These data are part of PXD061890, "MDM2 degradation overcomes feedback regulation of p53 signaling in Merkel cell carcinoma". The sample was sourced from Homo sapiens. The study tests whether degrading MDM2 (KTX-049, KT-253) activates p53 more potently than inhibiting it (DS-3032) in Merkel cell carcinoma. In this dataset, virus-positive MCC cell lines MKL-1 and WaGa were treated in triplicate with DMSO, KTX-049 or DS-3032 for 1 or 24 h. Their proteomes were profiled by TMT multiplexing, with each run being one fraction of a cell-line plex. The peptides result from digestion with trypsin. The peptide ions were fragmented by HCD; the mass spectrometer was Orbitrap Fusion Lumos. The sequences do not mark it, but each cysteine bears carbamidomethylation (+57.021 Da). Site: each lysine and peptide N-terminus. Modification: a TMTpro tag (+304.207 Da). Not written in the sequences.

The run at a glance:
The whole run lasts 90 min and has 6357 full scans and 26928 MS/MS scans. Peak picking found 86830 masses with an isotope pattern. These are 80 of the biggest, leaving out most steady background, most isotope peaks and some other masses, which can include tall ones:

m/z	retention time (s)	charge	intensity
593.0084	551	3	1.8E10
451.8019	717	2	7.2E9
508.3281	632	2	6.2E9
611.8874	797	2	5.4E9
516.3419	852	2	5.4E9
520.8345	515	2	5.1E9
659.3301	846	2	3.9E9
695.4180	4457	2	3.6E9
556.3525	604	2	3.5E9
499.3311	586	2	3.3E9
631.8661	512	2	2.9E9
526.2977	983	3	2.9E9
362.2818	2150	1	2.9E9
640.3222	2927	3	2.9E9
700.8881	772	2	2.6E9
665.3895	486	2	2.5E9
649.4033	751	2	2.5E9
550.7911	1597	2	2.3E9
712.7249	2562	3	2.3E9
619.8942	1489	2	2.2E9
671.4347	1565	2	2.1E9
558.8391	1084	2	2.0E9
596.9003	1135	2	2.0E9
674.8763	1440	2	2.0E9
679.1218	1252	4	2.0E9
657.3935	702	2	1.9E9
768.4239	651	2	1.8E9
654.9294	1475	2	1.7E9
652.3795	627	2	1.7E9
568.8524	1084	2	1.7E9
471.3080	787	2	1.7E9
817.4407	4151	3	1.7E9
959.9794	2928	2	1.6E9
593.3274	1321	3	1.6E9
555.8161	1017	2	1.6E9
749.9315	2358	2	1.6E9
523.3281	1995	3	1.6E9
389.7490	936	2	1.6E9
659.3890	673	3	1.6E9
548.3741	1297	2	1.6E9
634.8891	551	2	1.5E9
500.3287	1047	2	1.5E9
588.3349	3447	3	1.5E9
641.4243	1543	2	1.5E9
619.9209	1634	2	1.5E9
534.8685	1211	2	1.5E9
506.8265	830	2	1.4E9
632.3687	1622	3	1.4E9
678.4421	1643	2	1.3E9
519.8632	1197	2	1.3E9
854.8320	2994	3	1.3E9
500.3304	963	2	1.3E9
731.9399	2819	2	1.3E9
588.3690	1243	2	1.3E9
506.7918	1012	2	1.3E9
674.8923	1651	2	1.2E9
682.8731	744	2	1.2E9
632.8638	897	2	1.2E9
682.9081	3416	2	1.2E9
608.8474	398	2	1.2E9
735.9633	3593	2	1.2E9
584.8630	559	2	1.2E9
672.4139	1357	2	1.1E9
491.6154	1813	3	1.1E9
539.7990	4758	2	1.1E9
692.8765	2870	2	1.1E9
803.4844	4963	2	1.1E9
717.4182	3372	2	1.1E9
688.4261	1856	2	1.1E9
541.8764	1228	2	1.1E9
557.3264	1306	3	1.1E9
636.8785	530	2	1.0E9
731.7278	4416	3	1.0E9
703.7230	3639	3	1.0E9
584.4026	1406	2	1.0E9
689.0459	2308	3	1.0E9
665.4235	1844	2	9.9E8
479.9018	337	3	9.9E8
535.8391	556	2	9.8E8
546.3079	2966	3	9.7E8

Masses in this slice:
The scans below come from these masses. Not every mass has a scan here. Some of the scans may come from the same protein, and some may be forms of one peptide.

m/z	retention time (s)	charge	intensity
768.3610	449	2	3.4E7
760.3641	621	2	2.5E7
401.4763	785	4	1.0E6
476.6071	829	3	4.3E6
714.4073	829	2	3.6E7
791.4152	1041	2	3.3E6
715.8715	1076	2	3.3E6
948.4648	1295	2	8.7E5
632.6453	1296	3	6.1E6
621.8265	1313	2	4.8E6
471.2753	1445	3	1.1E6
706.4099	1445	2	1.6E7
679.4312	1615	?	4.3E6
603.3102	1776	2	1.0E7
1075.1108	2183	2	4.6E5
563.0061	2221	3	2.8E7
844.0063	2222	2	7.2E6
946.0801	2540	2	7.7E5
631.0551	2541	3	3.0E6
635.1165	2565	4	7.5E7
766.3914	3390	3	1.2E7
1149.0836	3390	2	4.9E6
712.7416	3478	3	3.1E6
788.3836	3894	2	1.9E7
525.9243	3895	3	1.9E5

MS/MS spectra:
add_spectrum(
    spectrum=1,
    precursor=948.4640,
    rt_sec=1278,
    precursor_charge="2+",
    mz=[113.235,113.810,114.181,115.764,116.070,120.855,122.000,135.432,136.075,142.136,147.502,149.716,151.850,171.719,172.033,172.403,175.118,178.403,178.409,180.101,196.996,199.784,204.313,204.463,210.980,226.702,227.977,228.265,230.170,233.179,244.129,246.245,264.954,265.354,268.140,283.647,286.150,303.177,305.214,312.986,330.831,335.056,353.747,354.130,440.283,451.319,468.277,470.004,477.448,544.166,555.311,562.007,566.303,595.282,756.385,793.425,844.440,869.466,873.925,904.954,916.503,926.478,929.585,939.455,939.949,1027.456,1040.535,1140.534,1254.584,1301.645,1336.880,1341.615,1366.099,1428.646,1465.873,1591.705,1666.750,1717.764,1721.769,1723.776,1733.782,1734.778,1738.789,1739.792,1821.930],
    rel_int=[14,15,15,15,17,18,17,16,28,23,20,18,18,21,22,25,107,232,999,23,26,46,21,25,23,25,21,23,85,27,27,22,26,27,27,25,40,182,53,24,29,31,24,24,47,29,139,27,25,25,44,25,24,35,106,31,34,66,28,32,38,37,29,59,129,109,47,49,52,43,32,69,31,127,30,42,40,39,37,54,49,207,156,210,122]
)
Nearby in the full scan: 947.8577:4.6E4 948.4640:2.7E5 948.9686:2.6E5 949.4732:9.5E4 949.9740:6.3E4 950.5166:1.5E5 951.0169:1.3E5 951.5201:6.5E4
Matched peaks: 175.118 -> y1 | 303.177 -> y2 | 595.282 -> y4 | 1027.456 -> y8 | 1140.534 -> y9 | 1254.584 -> y10 | 1341.615 -> y11 | 1428.646 -> y12 | 468.277 -> b1 | 555.311 -> b2 | 756.385 -> b4 | 869.466 -> b5 | 1040.535 -> b7 | 1301.645 -> b9 | 286.150 -> y2-NH3 | 440.283 -> a1 | 939.455 -> precursor-H2O++ | 939.949 -> precursor-NH3++ | 136.075 -> imm(Y) | 305.214 -> intact tag
Top candidate: YSSNLGNFNYEQR
Confidence: 99%
Protein: Apoptosis inhibitor 5 (API5, Q9BZZ5)

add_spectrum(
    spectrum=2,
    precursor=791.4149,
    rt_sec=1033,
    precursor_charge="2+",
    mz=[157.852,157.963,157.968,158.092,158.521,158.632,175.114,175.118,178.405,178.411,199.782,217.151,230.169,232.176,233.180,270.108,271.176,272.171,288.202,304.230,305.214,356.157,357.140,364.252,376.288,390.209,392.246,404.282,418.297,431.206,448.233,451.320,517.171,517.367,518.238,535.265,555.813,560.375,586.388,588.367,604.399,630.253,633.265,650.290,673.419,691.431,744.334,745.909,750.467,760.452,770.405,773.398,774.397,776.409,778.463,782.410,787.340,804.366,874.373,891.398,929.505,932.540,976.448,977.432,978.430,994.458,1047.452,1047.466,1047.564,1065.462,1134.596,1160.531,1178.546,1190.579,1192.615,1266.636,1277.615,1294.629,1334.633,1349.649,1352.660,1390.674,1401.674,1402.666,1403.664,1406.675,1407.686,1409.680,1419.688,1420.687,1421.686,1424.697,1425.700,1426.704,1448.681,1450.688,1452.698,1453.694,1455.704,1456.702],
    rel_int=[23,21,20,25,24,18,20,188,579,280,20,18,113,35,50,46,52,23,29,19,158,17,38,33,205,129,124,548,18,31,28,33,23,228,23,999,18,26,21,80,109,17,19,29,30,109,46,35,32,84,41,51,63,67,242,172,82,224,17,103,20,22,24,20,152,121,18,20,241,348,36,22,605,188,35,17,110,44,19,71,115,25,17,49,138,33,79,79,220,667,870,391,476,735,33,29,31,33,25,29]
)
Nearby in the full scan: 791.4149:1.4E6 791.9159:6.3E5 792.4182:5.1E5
Matched peaks: 175.118 -> y1 | 288.202 -> y2 | 448.233 -> y3 | 535.265 -> y4 | 650.290 -> y5 | 804.366 -> y7 | 891.398 -> y8 | 978.430 -> y9 | 1065.462 -> y10 | 1178.546 -> y11 | 404.282 -> b1 | 517.367 -> b2 | 604.399 -> b3 | 691.431 -> b4 | 778.463 -> b5 | 932.540 -> b7 | 1047.564 -> b8 | 1134.596 -> b9 | 1294.629 -> b10 | 158.092 -> y1-NH3 | 271.176 -> y2-NH3 | 431.206 -> y3-NH3 | 518.238 -> y4-NH3 | 633.265 -> y5-NH3 | 787.340 -> y7-NH3 | 874.373 -> y8-NH3 | 1047.452 -> y10-H2O | 1160.531 -> y11-H2O | 586.388 -> b3-H2O | 673.419 -> b4-H2O | 760.452 -> b5-H2O | 376.288 -> a1 | 750.467 -> a5 | 1266.636 -> a10 | 782.410 -> precursor-H2O++ | 270.108 -> PGD internal | 357.140 -> SPGD internal | 517.171 -> PGDSC internal | 630.253 -> PGDSCL internal | 305.214 -> intact tag
Top candidate: VLSSSPGDSCLR
Confidence: 99%
Protein: Pumilio homolog 1 (PUM1, Q14671)

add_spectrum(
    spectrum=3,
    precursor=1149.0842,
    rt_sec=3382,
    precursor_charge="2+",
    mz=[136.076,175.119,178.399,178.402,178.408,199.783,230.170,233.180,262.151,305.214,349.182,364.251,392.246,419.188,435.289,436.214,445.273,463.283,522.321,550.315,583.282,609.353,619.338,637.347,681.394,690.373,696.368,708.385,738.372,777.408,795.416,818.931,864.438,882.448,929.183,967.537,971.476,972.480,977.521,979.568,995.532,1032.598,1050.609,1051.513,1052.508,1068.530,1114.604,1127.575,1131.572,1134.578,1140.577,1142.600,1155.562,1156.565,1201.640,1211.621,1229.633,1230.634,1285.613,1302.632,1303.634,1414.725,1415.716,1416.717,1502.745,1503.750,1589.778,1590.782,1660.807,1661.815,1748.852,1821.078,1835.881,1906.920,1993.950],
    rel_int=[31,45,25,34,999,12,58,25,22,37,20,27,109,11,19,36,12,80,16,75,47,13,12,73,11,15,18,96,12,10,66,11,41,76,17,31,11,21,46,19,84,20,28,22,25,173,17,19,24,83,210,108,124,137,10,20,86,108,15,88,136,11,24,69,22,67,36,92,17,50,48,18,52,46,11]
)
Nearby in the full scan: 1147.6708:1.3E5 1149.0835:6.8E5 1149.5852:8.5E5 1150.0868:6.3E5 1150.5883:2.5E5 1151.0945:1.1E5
Matched peaks: 175.119 -> y1 | 262.151 -> y2 | 349.182 -> y3 | 436.214 -> y4 | 583.282 -> y5 | 696.368 -> y6 | 971.476 -> y9 | 1068.530 -> y10 | 1155.562 -> y11 | 1302.632 -> y12 | 1415.716 -> y13 | 1502.745 -> y14 | 1589.778 -> y15 | 1660.807 -> y16 | 392.246 -> b1 | 463.283 -> b2 | 550.315 -> b3 | 637.347 -> b4 | 708.385 -> b5 | 795.416 -> b6 | 882.448 -> b7 | 995.532 -> b8 | 1142.600 -> b9 | 1229.633 -> b10 | 419.188 -> y4-NH3 | 1051.513 -> y10-NH3 | 1285.613 -> y12-NH3 | 445.273 -> b2-H2O | 619.338 -> b4-H2O | 690.373 -> b5-H2O | 777.408 -> b6-H2O | 864.438 -> b7-H2O | 977.521 -> b8-H2O | 1211.621 -> b10-H2O | 364.251 -> a1 | 435.289 -> a2 | 522.321 -> a3 | 609.353 -> a4 | 967.537 -> a8 | 1114.604 -> a9 | 1201.640 -> a10 | 1140.577 -> precursor-NH3++ | 305.214 -> intact tag | 1052.508 -> y10-NH3 isotope | 1156.565 -> y11 isotope | 1230.634 -> b10 isotope | 1303.634 -> y12 isotope
Top candidate: SASSASSLFSPSSTLFSSSR
Confidence: 99%
Protein: Pumilio homolog 1 (PUM1, Q14671)

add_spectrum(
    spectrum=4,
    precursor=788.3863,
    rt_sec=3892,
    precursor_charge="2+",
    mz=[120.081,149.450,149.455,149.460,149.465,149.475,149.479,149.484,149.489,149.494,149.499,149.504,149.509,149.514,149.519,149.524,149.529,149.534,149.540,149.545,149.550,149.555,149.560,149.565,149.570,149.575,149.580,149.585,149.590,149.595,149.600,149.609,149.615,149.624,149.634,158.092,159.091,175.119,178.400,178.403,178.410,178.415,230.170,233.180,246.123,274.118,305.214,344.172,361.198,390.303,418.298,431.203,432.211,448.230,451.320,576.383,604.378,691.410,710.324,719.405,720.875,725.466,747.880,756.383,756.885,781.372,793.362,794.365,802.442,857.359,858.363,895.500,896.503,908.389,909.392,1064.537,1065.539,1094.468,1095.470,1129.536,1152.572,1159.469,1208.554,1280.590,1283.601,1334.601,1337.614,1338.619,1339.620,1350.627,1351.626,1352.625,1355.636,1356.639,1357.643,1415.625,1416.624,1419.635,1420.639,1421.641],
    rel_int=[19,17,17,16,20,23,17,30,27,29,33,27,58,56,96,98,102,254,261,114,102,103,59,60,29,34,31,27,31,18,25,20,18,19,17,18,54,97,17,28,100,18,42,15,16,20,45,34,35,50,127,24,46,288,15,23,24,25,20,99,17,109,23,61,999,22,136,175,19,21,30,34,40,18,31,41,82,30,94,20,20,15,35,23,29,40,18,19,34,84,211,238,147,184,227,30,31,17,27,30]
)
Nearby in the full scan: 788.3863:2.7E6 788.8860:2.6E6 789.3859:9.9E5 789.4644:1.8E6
Matched peaks: 175.119 -> y1 | 361.198 -> y2 | 448.230 -> y3 | 710.324 -> y5 | 857.359 -> y6 | 418.298 -> b1 | 604.378 -> b2 | 719.405 -> b3 | 158.092 -> y1-NH3 | 344.172 -> y2-NH3 | 431.203 -> y3-NH3 | 793.362 -> y6-CH4SO | 908.389 -> y7-CH4SO | 1094.468 -> y8-CH4SO | 802.442 -> b4-CH4SO | 1064.537 -> b6-CH4SO | 390.303 -> a1 | 576.383 -> a2 | 691.410 -> a3 | 756.383 -> precursor-CH4SO++ | 120.081 -> imm(F) | 159.091 -> imm(W) | 305.214 -> intact tag
Top candidate: LWDM[Oxidation]FDSWR
Confidence: 90%
Protein: Periodic tryptophan protein 2 homolog (PWP2, Q15269)

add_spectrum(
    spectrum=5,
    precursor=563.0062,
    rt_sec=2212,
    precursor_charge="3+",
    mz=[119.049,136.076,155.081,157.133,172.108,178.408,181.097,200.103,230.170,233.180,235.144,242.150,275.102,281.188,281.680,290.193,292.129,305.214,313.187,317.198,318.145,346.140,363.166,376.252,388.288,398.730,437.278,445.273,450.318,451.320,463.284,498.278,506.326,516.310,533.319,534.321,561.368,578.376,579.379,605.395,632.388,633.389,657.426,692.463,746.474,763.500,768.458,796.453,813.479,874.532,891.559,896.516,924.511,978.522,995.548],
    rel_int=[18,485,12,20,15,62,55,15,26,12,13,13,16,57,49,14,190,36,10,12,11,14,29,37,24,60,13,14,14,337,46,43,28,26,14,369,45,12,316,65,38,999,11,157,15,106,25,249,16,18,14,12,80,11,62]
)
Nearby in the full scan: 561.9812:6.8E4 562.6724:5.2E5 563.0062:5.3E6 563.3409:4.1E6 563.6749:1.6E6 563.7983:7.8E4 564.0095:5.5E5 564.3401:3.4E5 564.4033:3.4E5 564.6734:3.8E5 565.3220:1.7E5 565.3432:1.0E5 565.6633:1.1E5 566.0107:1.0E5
Matched peaks: 451.320 -> y1 | 579.379 -> y2 | 290.193 -> y2++ | 692.463 -> y3 | 763.500 -> y4 | 891.559 -> y5 | 376.252 -> b1 | 463.284 -> b2 | 534.321 -> b3 | 633.389 -> b4 | 796.453 -> b5 | 924.511 -> b6 | 995.548 -> b7 | 561.368 -> y2-H2O | 281.680 -> y2-NH3++ | 746.474 -> y4-NH3 | 874.532 -> y5-NH3 | 445.273 -> b2-H2O | 516.310 -> b3-H2O | 978.522 -> b7-NH3 | 506.326 -> a3 | 605.395 -> a4 | 768.458 -> a5 | 896.516 -> a6 | 172.108 -> QA-CO internal | 200.103 -> QA internal | 242.150 -> LQ internal | 292.129 -> YQ internal | 313.187 -> QAL internal | 363.166 -> YQA internal | 136.076 -> imm(Y) | 305.214 -> intact tag
Top candidate: ASAVYQALQK
Confidence: 99%
Protein: Lysophospholipase-like protein 1 (LYPLAL1, Q5VWZ2)

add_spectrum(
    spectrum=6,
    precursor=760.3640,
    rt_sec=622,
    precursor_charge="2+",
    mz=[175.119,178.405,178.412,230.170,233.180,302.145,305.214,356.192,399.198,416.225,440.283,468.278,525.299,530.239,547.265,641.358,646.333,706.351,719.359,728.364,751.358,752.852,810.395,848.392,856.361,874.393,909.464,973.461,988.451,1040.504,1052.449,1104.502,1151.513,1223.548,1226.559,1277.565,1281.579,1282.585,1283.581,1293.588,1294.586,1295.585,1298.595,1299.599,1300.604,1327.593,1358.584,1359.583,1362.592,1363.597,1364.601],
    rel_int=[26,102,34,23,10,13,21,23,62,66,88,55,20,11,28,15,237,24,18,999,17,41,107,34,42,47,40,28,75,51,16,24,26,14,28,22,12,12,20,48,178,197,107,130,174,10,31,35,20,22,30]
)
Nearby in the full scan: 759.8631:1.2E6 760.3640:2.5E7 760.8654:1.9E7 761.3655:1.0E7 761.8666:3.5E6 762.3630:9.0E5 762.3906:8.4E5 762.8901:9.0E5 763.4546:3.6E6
Matched peaks: 175.119 -> y1 | 416.225 -> y4 | 547.265 -> y5 | 646.333 -> y6 | 848.392 -> y8 | 1052.449 -> y10 | 468.278 -> b1 | 525.299 -> b2 | 874.393 -> b5 | 973.461 -> b6 | 1104.502 -> b7 | 302.145 -> y3-NH3 | 399.198 -> y4-NH3 | 530.239 -> y5-NH3 | 988.451 -> y10-CH4SO | 810.395 -> b5-CH4SO | 909.464 -> b6-CH4SO | 1040.504 -> b7-CH4SO | 1327.593 -> b10-H2O | 440.283 -> a1 | 728.364 -> precursor-CH4SO++ | 751.358 -> precursor-H2O++ | 305.214 -> intact tag
Top candidate: YGM[Oxidation]SDVMPSGR
Confidence: 99%
Protein: Pumilio homolog 1 (PUM1, Q14671)

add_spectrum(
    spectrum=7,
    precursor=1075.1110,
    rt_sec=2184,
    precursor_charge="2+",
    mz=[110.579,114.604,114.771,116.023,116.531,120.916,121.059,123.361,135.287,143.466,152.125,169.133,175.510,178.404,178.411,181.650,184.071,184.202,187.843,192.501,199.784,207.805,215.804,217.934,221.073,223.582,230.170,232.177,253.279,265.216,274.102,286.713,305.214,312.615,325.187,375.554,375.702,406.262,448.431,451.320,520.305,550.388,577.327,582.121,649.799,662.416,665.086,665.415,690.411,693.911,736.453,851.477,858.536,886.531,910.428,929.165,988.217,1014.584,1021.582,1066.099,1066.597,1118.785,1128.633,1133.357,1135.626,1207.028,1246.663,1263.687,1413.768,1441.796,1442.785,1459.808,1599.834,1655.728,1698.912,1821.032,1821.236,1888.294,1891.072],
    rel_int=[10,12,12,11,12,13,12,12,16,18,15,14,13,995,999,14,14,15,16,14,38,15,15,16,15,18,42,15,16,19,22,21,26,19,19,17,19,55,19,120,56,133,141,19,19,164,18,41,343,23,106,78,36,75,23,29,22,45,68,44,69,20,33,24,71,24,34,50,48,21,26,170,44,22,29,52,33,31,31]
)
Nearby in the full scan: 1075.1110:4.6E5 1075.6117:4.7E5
Matched peaks: 451.320 -> y1 | 550.388 -> y2 | 665.415 -> y3 | 736.453 -> y4 | 851.477 -> y5 | 1021.582 -> y7 | 1135.626 -> y8 | 1263.687 -> y9 | 1459.808 -> y11 | 406.262 -> b1 | 520.305 -> b2 | 577.327 -> b3 | 690.411 -> b4 | 886.531 -> b6 | 1014.584 -> b7 | 1128.633 -> b8 | 1413.768 -> b11 | 1599.834 -> b13 | 1698.912 -> b14 | 1246.663 -> y9-NH3 | 1441.796 -> y11-H2O | 1442.785 -> y11-NH3 | 662.416 -> a4 | 858.536 -> a6 | 1066.099 -> precursor-H2O++ | 1066.597 -> precursor-NH3++ | 325.187 -> PVQ internal | 305.214 -> intact tag
Top candidate: TNGLPVQNGIDADVK
Confidence: 99%
Protein: Pumilio homolog 1 (PUM1, Q14671)

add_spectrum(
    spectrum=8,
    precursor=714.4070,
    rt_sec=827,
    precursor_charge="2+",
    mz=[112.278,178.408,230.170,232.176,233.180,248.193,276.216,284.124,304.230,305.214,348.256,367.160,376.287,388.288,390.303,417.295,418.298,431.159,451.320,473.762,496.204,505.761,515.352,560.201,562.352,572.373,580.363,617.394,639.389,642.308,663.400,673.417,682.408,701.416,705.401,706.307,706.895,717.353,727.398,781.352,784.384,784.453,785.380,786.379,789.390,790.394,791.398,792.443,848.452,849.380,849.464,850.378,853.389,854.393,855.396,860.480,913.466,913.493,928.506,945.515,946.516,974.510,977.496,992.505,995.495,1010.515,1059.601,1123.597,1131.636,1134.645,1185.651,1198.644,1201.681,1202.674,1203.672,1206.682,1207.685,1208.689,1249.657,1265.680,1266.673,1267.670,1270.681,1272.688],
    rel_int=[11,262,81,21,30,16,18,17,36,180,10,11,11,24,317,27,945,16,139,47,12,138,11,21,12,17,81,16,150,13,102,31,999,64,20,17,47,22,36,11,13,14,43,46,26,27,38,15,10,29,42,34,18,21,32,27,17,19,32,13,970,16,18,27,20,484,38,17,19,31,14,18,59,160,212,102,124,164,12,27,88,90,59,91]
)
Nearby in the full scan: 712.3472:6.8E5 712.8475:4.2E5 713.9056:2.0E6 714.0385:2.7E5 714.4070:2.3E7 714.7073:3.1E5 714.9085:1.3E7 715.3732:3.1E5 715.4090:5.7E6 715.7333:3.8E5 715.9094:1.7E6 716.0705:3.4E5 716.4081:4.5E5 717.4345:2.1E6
Matched peaks: 451.320 -> y1 | 580.363 -> y2 | 727.398 -> y3 | 913.466 -> y5 | 1010.515 -> y6 | 505.761 -> y6++ | 418.298 -> b1 | 515.352 -> b2 | 572.373 -> b3 | 701.416 -> b4 | 848.452 -> b5 | 977.496 -> b6 | 562.352 -> y2-H2O | 663.400 -> y3-CH4SO | 792.443 -> y4-CH4SO | 849.464 -> y5-CH4SO | 946.516 -> y6-CH4SO | 992.505 -> y6-H2O | 473.762 -> y6-CH4SO++ | 784.453 -> b5-CH4SO | 913.493 -> b6-CH4SO | 390.303 -> a1 | 673.417 -> a4 | 682.408 -> precursor-CH4SO++ | 705.401 -> precursor-H2O++ | 284.124 -> PGE internal | 431.159 -> PGEM[Oxidation] internal | 560.201 -> PGEM[Oxidation]E internal | 305.214 -> intact tag
Top candidate: LPGEM[Oxidation]EK
Confidence: 99%
Protein: Lysophospholipase-like protein 1 (LYPLAL1, Q5VWZ2)

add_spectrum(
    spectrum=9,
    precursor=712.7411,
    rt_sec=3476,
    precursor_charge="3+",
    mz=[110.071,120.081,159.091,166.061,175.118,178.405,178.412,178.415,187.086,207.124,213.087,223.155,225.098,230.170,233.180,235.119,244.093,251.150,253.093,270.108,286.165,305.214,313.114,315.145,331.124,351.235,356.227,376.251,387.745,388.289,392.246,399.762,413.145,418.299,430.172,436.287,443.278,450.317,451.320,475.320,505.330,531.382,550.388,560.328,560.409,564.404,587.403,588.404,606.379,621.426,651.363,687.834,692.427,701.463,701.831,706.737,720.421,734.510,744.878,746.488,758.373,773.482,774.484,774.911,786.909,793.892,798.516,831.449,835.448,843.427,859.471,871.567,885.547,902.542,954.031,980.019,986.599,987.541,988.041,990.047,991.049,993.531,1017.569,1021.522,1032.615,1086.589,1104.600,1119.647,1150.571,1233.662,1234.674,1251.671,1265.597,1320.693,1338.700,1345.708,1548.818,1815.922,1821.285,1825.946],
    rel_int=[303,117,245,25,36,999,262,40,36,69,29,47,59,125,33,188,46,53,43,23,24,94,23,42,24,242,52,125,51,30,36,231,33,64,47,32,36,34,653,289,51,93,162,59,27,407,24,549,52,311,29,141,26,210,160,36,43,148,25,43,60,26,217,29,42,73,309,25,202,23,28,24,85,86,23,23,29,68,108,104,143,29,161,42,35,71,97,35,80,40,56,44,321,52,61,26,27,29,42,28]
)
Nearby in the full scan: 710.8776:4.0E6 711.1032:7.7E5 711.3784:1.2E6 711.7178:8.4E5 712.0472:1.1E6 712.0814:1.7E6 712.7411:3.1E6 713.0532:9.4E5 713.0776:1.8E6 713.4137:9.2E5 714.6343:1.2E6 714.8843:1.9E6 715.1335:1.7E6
Matched peaks: 451.320 -> y1 | 564.404 -> y2 | 701.463 -> y3 | 351.235 -> y3++ | 798.516 -> y4 | 399.762 -> y4++ | 885.547 -> y5 | 443.278 -> y5++ | 1032.615 -> y6 | 1119.647 -> y7 | 560.328 -> y7++ | 1234.674 -> y8 | 1548.818 -> y10 | 774.911 -> y10++ | 831.449 -> y11++ | 376.251 -> b1 | 475.320 -> b2 | 588.404 -> b3 | 774.484 -> b4 | 902.542 -> b5 | 1017.569 -> b6 | 1104.600 -> b7 | 1251.671 -> b8 | 1338.700 -> b9 | 786.909 -> b11++ | 1345.708 -> y9-NH3 | 1086.589 -> b7-H2O | 1233.662 -> b8-H2O | 1320.693 -> b9-H2O | 560.409 -> a3 | 746.488 -> a4 | 706.737 -> precursor-H2O+++ | 207.124 -> PH-CO internal | 223.155 -> HL-CO internal | 235.119 -> PH internal | 244.093 -> QD internal | 251.150 -> HL internal | 313.114 -> QDS-H2O internal | 315.145 -> WQ internal | 331.124 -> QDS internal | 430.172 -> WQD internal | 110.071 -> imm(H) | 120.081 -> imm(F) | 159.091 -> imm(W) | 305.214 -> intact tag
Top candidate: AVLWQDSFSPHLK
Confidence: 99%
Protein: Pumilio homolog 1 (PUM1, Q14671)
Probably co-isolated: SLTNDWEDHLAVK, 3+, precursor 712.73. Ions: 505.330 -> b2 | 550.388 -> y2 | 606.379 -> b3 | 621.426 -> y3 | 720.421 -> b4 | 734.510 -> y4 | 835.448 -> b5 | 871.567 -> y5 | 986.599 -> y6 | 1021.522 -> b6 | 1150.571 -> b7 | 1265.597 -> b8

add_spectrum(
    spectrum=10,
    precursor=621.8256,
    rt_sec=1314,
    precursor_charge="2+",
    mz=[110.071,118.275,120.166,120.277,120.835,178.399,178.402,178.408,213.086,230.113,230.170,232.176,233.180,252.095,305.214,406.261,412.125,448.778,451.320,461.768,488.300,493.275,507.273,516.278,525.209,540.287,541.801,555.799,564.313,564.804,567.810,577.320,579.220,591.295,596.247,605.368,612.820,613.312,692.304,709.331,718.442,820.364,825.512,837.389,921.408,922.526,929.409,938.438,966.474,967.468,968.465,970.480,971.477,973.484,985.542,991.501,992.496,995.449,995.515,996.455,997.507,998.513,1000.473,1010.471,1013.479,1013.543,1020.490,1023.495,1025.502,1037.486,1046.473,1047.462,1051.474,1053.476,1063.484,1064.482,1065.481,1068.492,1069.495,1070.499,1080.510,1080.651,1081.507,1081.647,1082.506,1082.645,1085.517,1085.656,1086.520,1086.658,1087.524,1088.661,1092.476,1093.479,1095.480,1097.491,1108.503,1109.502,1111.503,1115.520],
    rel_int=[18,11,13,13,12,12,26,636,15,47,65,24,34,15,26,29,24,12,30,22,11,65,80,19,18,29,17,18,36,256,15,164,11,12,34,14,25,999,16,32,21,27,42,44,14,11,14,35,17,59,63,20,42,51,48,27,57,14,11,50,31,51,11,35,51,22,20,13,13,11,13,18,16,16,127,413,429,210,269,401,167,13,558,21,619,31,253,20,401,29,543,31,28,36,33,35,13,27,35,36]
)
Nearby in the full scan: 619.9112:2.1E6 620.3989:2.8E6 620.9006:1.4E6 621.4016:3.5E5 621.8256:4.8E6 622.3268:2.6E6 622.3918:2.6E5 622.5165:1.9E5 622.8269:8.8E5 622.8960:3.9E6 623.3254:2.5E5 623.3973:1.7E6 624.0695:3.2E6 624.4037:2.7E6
Matched peaks: none made
Top candidate: not identified

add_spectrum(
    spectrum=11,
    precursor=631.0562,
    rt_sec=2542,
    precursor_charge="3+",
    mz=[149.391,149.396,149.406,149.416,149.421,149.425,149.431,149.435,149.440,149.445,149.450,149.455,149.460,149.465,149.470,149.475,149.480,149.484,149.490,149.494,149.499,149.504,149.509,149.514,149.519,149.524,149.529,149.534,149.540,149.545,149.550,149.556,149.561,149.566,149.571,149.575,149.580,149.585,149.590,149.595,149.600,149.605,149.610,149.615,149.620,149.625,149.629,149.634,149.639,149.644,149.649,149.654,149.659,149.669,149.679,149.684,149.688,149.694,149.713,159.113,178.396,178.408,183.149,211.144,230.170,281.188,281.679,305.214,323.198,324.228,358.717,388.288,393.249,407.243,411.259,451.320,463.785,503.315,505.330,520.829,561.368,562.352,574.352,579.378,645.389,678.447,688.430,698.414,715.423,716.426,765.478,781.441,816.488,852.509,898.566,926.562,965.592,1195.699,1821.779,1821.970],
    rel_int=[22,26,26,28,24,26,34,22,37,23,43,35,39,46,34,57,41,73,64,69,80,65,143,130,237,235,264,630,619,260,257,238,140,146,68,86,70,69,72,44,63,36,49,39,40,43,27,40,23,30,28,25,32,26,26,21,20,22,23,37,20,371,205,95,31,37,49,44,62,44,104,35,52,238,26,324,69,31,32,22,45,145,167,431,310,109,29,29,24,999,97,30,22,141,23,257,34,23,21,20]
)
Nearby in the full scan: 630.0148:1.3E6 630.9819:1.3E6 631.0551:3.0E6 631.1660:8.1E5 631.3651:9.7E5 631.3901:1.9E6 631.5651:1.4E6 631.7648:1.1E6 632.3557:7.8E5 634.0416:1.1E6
Matched peaks: 451.320 -> y1 | 579.378 -> y2 | 678.447 -> y3 | 765.478 -> y4 | 852.509 -> y5 | 965.592 -> y6 | 503.315 -> b2 | 574.352 -> b3 | 645.389 -> b4 | 716.426 -> b5 | 926.562 -> b7 | 561.368 -> y2-H2O | 562.352 -> y2-NH3 | 281.679 -> y2-NH3++ | 698.414 -> b5-H2O | 1195.699 -> b10-H2O | 688.430 -> a5 | 898.566 -> a7 | 324.228 -> PII internal | 411.259 -> PIIS internal | 305.214 -> intact tag
Top candidate: PTAAAPIISSVQK
Confidence: 99%
Protein: Polyphosphoinositide phosphatase (FIG4, Q92562)

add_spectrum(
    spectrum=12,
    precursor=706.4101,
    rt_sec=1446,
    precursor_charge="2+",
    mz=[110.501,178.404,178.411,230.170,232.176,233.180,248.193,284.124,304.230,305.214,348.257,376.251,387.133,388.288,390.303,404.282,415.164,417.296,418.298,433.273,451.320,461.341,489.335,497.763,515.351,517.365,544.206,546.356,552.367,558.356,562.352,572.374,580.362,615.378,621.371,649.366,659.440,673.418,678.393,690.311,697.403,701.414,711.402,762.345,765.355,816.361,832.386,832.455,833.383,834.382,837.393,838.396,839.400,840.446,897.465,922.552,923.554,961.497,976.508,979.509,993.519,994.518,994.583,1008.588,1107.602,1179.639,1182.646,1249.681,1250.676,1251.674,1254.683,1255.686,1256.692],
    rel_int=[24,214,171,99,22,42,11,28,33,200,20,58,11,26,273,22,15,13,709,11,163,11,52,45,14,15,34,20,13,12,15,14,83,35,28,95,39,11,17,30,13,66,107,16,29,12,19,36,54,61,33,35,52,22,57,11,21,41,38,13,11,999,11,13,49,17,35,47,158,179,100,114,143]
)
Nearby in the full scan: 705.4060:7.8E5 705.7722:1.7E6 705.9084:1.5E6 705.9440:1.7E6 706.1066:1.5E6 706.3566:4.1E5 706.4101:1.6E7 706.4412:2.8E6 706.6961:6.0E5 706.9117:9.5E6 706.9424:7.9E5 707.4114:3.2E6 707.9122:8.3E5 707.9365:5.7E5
Against scan 8, this peptide measures about 15.99 Da lighter. The peaks in common include scan 8's b1, b2, b3, b4, y1 and y2. Moved by the same mass: that scan's b5 to 832.455, b6 to 961.497, y3 to 711.402, y5 to 897.465, y6 to 994.518.
Matched peaks: 451.320 -> y1 | 580.362 -> y2 | 711.402 -> y3 | 840.446 -> y4 | 897.465 -> y5 | 994.518 -> y6 | 497.763 -> y6++ | 418.298 -> b1 | 515.351 -> b2 | 572.374 -> b3 | 701.414 -> b4 | 832.455 -> b5 | 961.497 -> b6 | 562.352 -> y2-H2O | 976.508 -> y6-H2O | 390.303 -> a1 | 673.418 -> a4 | 697.403 -> precursor-H2O++ | 284.124 -> PGE internal | 415.164 -> PGEM internal | 544.206 -> PGEME internal | 305.214 -> intact tag
Top candidate: LPGEMEK
Confidence: 99%
Protein: Lysophospholipase-like protein 1 (LYPLAL1, Q5VWZ2)

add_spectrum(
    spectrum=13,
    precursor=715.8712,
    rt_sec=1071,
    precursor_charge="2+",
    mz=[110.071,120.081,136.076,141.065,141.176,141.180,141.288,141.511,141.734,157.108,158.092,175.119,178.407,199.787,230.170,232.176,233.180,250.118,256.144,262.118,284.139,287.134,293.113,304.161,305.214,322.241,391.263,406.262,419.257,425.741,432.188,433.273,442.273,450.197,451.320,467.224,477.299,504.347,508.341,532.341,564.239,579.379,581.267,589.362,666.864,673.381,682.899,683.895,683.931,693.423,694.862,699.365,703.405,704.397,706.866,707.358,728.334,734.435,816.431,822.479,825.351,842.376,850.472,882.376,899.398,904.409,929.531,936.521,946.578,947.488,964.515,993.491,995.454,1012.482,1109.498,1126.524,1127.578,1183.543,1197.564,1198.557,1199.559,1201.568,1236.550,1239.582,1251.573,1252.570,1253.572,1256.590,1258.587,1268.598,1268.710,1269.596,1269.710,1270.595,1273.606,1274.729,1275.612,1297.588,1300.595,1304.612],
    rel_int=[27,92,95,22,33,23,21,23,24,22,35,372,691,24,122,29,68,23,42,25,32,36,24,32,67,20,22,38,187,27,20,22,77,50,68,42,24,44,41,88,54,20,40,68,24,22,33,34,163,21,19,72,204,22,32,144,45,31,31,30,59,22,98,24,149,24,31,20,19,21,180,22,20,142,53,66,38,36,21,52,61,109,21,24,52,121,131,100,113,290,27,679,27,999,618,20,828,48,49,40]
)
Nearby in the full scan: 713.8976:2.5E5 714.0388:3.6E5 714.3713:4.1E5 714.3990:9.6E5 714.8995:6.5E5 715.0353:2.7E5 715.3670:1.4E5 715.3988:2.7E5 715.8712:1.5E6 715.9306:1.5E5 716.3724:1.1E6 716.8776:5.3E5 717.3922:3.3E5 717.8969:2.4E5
Matched peaks: 175.119 -> y1 | 304.161 -> y2 | 467.224 -> y3 | 581.267 -> y4 | 728.334 -> y5 | 842.376 -> y6 | 899.398 -> y7 | 1012.482 -> y8 | 419.257 -> b1 | 532.341 -> b2 | 589.362 -> b3 | 703.405 -> b4 | 850.472 -> b5 | 964.515 -> b6 | 1127.578 -> b7 | 157.108 -> y1-H2O | 158.092 -> y1-NH3 | 287.134 -> y2-NH3 | 564.239 -> y4-NH3 | 825.351 -> y6-NH3 | 882.376 -> y7-NH3 | 995.454 -> y8-NH3 | 947.488 -> b6-NH3 | 391.263 -> a1 | 504.347 -> a2 | 822.479 -> a5 | 936.521 -> a6 | 706.866 -> precursor-H2O++ | 707.358 -> precursor-NH3++ | 120.081 -> imm(F) | 136.076 -> imm(Y) | 305.214 -> intact tag
Top candidate: NLGNFNYER
Confidence: 99%
Protein: a variant or close relative of Apoptosis inhibitor 5 (API5, Q9BZZ5)

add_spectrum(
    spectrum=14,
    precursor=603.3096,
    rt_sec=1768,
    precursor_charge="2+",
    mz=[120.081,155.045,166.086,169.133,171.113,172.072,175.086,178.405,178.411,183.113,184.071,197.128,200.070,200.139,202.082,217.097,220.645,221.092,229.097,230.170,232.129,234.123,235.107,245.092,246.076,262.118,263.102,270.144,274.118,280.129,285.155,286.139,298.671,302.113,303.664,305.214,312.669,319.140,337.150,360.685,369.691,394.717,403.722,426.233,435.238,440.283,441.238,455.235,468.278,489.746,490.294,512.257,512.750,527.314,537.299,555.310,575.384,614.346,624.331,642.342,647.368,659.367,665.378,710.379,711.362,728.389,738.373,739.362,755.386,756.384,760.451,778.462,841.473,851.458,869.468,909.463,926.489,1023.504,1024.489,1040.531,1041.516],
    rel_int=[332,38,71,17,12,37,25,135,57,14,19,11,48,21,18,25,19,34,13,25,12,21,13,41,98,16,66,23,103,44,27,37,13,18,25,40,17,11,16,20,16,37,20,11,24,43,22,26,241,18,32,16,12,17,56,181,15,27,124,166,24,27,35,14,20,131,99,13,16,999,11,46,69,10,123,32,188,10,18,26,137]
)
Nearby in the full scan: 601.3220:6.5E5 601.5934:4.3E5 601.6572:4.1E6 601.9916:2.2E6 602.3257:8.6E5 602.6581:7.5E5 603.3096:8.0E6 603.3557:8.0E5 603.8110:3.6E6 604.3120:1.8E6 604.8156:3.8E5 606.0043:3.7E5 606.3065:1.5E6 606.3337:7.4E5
Against scan 1, the neutral mass is about 690.31 Da lighter. Recurring here: that scan's b1, b2, b4, b5 and b7. Shifted by that mass: scan 1's y8 to 337.150 (y3 here).
Matched peaks: 166.086 -> y1 | 280.129 -> y2 | 337.150 -> y3 | 468.278 -> b1 | 555.310 -> b2 | 642.342 -> b3 | 756.384 -> b4 | 869.468 -> b5 | 926.489 -> b6 | 1040.531 -> b7 | 262.118 -> y2-H2O | 263.102 -> y2-NH3 | 319.140 -> y3-H2O | 537.299 -> b2-H2O | 624.331 -> b3-H2O | 738.373 -> b4-H2O | 739.362 -> b4-NH3 | 851.458 -> b5-H2O | 909.463 -> b6-NH3 | 1023.504 -> b7-NH3 | 440.283 -> a1 | 527.314 -> a2 | 614.346 -> a3 | 728.389 -> a4 | 841.473 -> a5 | 171.113 -> LG internal | 172.072 -> GN internal | 184.071 -> SN-H2O internal | 202.082 -> SN internal | 285.155 -> NLG internal | 120.081 -> imm(F) | 305.214 -> intact tag
Top candidate: YSSNLGNF
Confidence: 99%
Protein: Apoptosis inhibitor 5 (API5, Q9BZZ5)

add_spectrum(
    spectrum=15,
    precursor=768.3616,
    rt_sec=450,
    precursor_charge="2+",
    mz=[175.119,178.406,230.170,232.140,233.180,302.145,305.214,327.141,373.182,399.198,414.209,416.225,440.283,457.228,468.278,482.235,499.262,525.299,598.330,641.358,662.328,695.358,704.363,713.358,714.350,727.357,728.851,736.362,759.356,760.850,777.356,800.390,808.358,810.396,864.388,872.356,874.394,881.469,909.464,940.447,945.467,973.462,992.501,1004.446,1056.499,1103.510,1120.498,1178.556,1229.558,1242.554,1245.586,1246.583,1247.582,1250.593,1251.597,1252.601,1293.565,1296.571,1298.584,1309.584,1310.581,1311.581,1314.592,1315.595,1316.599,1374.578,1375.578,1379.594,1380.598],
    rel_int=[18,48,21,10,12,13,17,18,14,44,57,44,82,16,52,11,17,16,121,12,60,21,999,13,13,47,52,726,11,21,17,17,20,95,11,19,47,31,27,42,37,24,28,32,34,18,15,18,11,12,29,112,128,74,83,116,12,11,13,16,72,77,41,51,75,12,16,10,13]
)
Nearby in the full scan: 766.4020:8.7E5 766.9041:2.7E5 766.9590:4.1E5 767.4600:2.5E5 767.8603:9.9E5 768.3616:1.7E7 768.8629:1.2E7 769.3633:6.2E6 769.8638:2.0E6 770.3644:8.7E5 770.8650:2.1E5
Compared with scan 6, the neutral mass is about 16.00 Da heavier. Recurring here: scan 6's b1, b2, b5, b6, y1 and y4. Moved by the same mass: scan 6's b7 to 1120.498, y6 to 662.328, y8 to 864.388.
Matched peaks: 175.119 -> y1 | 232.140 -> y2 | 416.225 -> y4 | 662.328 -> y6 | 777.356 -> y7 | 864.388 -> y8 | 468.278 -> b1 | 525.299 -> b2 | 874.394 -> b5 | 973.462 -> b6 | 1120.498 -> b7 | 302.145 -> y3-NH3 | 399.198 -> y4-NH3 | 499.262 -> y5-CH4SO | 598.330 -> y6-CH4SO | 713.358 -> y7-CH4SO | 800.390 -> y8-CH4SO | 1004.446 -> y10-CH4SO | 810.396 -> b5-CH4SO | 909.464 -> b6-CH4SO | 1056.499 -> b7-CH4SO | 440.283 -> a1 | 945.467 -> a6 | 736.362 -> precursor-CH4SO++ | 305.214 -> intact tag
Top candidate: YGM[Oxidation]SDVM[Oxidation]PSGR
Confidence: 90%
Protein: Pumilio homolog 1 (PUM1, Q14671)

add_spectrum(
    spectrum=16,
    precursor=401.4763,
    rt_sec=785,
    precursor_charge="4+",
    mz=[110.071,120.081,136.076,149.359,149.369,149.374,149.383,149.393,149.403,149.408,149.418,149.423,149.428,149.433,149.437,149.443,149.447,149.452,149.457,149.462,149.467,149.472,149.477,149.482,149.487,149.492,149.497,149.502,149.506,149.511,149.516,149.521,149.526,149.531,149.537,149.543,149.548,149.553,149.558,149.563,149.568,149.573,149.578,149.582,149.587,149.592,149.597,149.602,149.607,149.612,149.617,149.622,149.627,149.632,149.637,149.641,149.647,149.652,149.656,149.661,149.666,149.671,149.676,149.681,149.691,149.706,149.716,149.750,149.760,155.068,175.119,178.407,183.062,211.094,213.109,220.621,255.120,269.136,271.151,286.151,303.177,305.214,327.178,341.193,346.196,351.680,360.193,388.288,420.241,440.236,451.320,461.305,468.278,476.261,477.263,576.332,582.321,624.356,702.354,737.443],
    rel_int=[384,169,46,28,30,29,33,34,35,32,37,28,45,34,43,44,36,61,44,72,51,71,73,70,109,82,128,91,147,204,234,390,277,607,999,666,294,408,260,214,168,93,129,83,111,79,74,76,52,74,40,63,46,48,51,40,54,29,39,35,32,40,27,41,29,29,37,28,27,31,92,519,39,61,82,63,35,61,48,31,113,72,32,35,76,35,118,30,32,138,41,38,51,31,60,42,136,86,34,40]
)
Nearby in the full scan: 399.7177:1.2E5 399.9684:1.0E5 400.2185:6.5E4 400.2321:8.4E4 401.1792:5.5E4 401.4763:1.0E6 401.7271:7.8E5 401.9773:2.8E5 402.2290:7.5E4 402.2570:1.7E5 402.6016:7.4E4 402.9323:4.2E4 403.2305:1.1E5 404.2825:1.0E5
Matched peaks: 175.119 -> y1 | 303.177 -> y2 | 440.236 -> y3 | 220.621 -> y3++ | 624.356 -> y5 | 737.443 -> y6 | 341.193 -> y8+++ | 468.278 -> b1 | 582.321 -> b2 | 360.193 -> b3++ | 286.151 -> y2-NH3 | 702.354 -> b3-NH3 | 351.680 -> b3-NH3++ | 110.071 -> imm(H) | 120.081 -> imm(F) | 136.076 -> imm(Y) | 305.214 -> intact tag
Top candidate: YNHFLAIHQR
Confidence: 90%
Protein: Zinc finger and BTB domain-containing protein 24 (ZBTB24, O43167)

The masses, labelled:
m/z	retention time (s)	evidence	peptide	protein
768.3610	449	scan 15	YGM[Oxidation]SDVM[Oxidation]PSGR	PUM1
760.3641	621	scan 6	YGM[Oxidation]SDVMPSGR	PUM1
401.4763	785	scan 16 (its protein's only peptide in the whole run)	YNHFLAIHQR	ZBTB24 (rests on one peptide)
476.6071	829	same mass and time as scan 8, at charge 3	LPGEM[Oxidation]EK	LYPLAL1
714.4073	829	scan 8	LPGEM[Oxidation]EK	LYPLAL1
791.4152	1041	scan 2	VLSSSPGDSCLR	PUM1
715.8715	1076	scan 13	NLGNFNYER	a variant or close relative of API5
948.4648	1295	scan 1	YSSNLGNFNYEQR	API5
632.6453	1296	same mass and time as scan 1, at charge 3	YSSNLGNFNYEQR	API5
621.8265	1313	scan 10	not assigned	-
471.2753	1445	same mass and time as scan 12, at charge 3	LPGEMEK	LYPLAL1
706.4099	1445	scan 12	LPGEMEK	LYPLAL1
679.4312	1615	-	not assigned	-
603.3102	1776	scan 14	YSSNLGNF	API5
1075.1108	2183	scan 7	TNGLPVQNGIDADVK	PUM1
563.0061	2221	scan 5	ASAVYQALQK	LYPLAL1
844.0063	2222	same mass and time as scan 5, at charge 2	ASAVYQALQK	LYPLAL1
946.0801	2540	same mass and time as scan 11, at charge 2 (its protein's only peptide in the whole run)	PTAAAPIISSVQK	FIG4 (rests on one peptide)
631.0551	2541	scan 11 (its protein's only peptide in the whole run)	PTAAAPIISSVQK	FIG4 (rests on one peptide)
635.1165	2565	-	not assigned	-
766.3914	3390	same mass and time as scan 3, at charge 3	SASSASSLFSPSSTLFSSSR	PUM1
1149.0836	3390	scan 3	SASSASSLFSPSSTLFSSSR	PUM1
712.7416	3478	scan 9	AVLWQDSFSPHLK	PUM1
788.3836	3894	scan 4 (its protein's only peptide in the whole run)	LWDM[Oxidation]FDSWR	PWP2 (rests on one peptide)
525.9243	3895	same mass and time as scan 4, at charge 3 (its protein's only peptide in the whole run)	LWDM[Oxidation]FDSWR	PWP2 (rests on one peptide)

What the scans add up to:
- Scans 1, 13 and 14: 3 peptides of Apoptosis inhibitor 5 (API5, Q9BZZ5) or of its close relatives.
- Scans 2, 3, 6, 7, 9 and 15: 5 peptides of Pumilio homolog 1 (PUM1, Q14671). These scans cover residues 11-23, 225-236, 279-293, 797-816 and 819-829 of its 1186 residues.
- Scans 5, 8 and 12: 2 peptides of Lysophospholipase-like protein 1 (LYPLAL1, Q5VWZ2). These scans cover residues 154-163 and 229-235 of its 237 residues.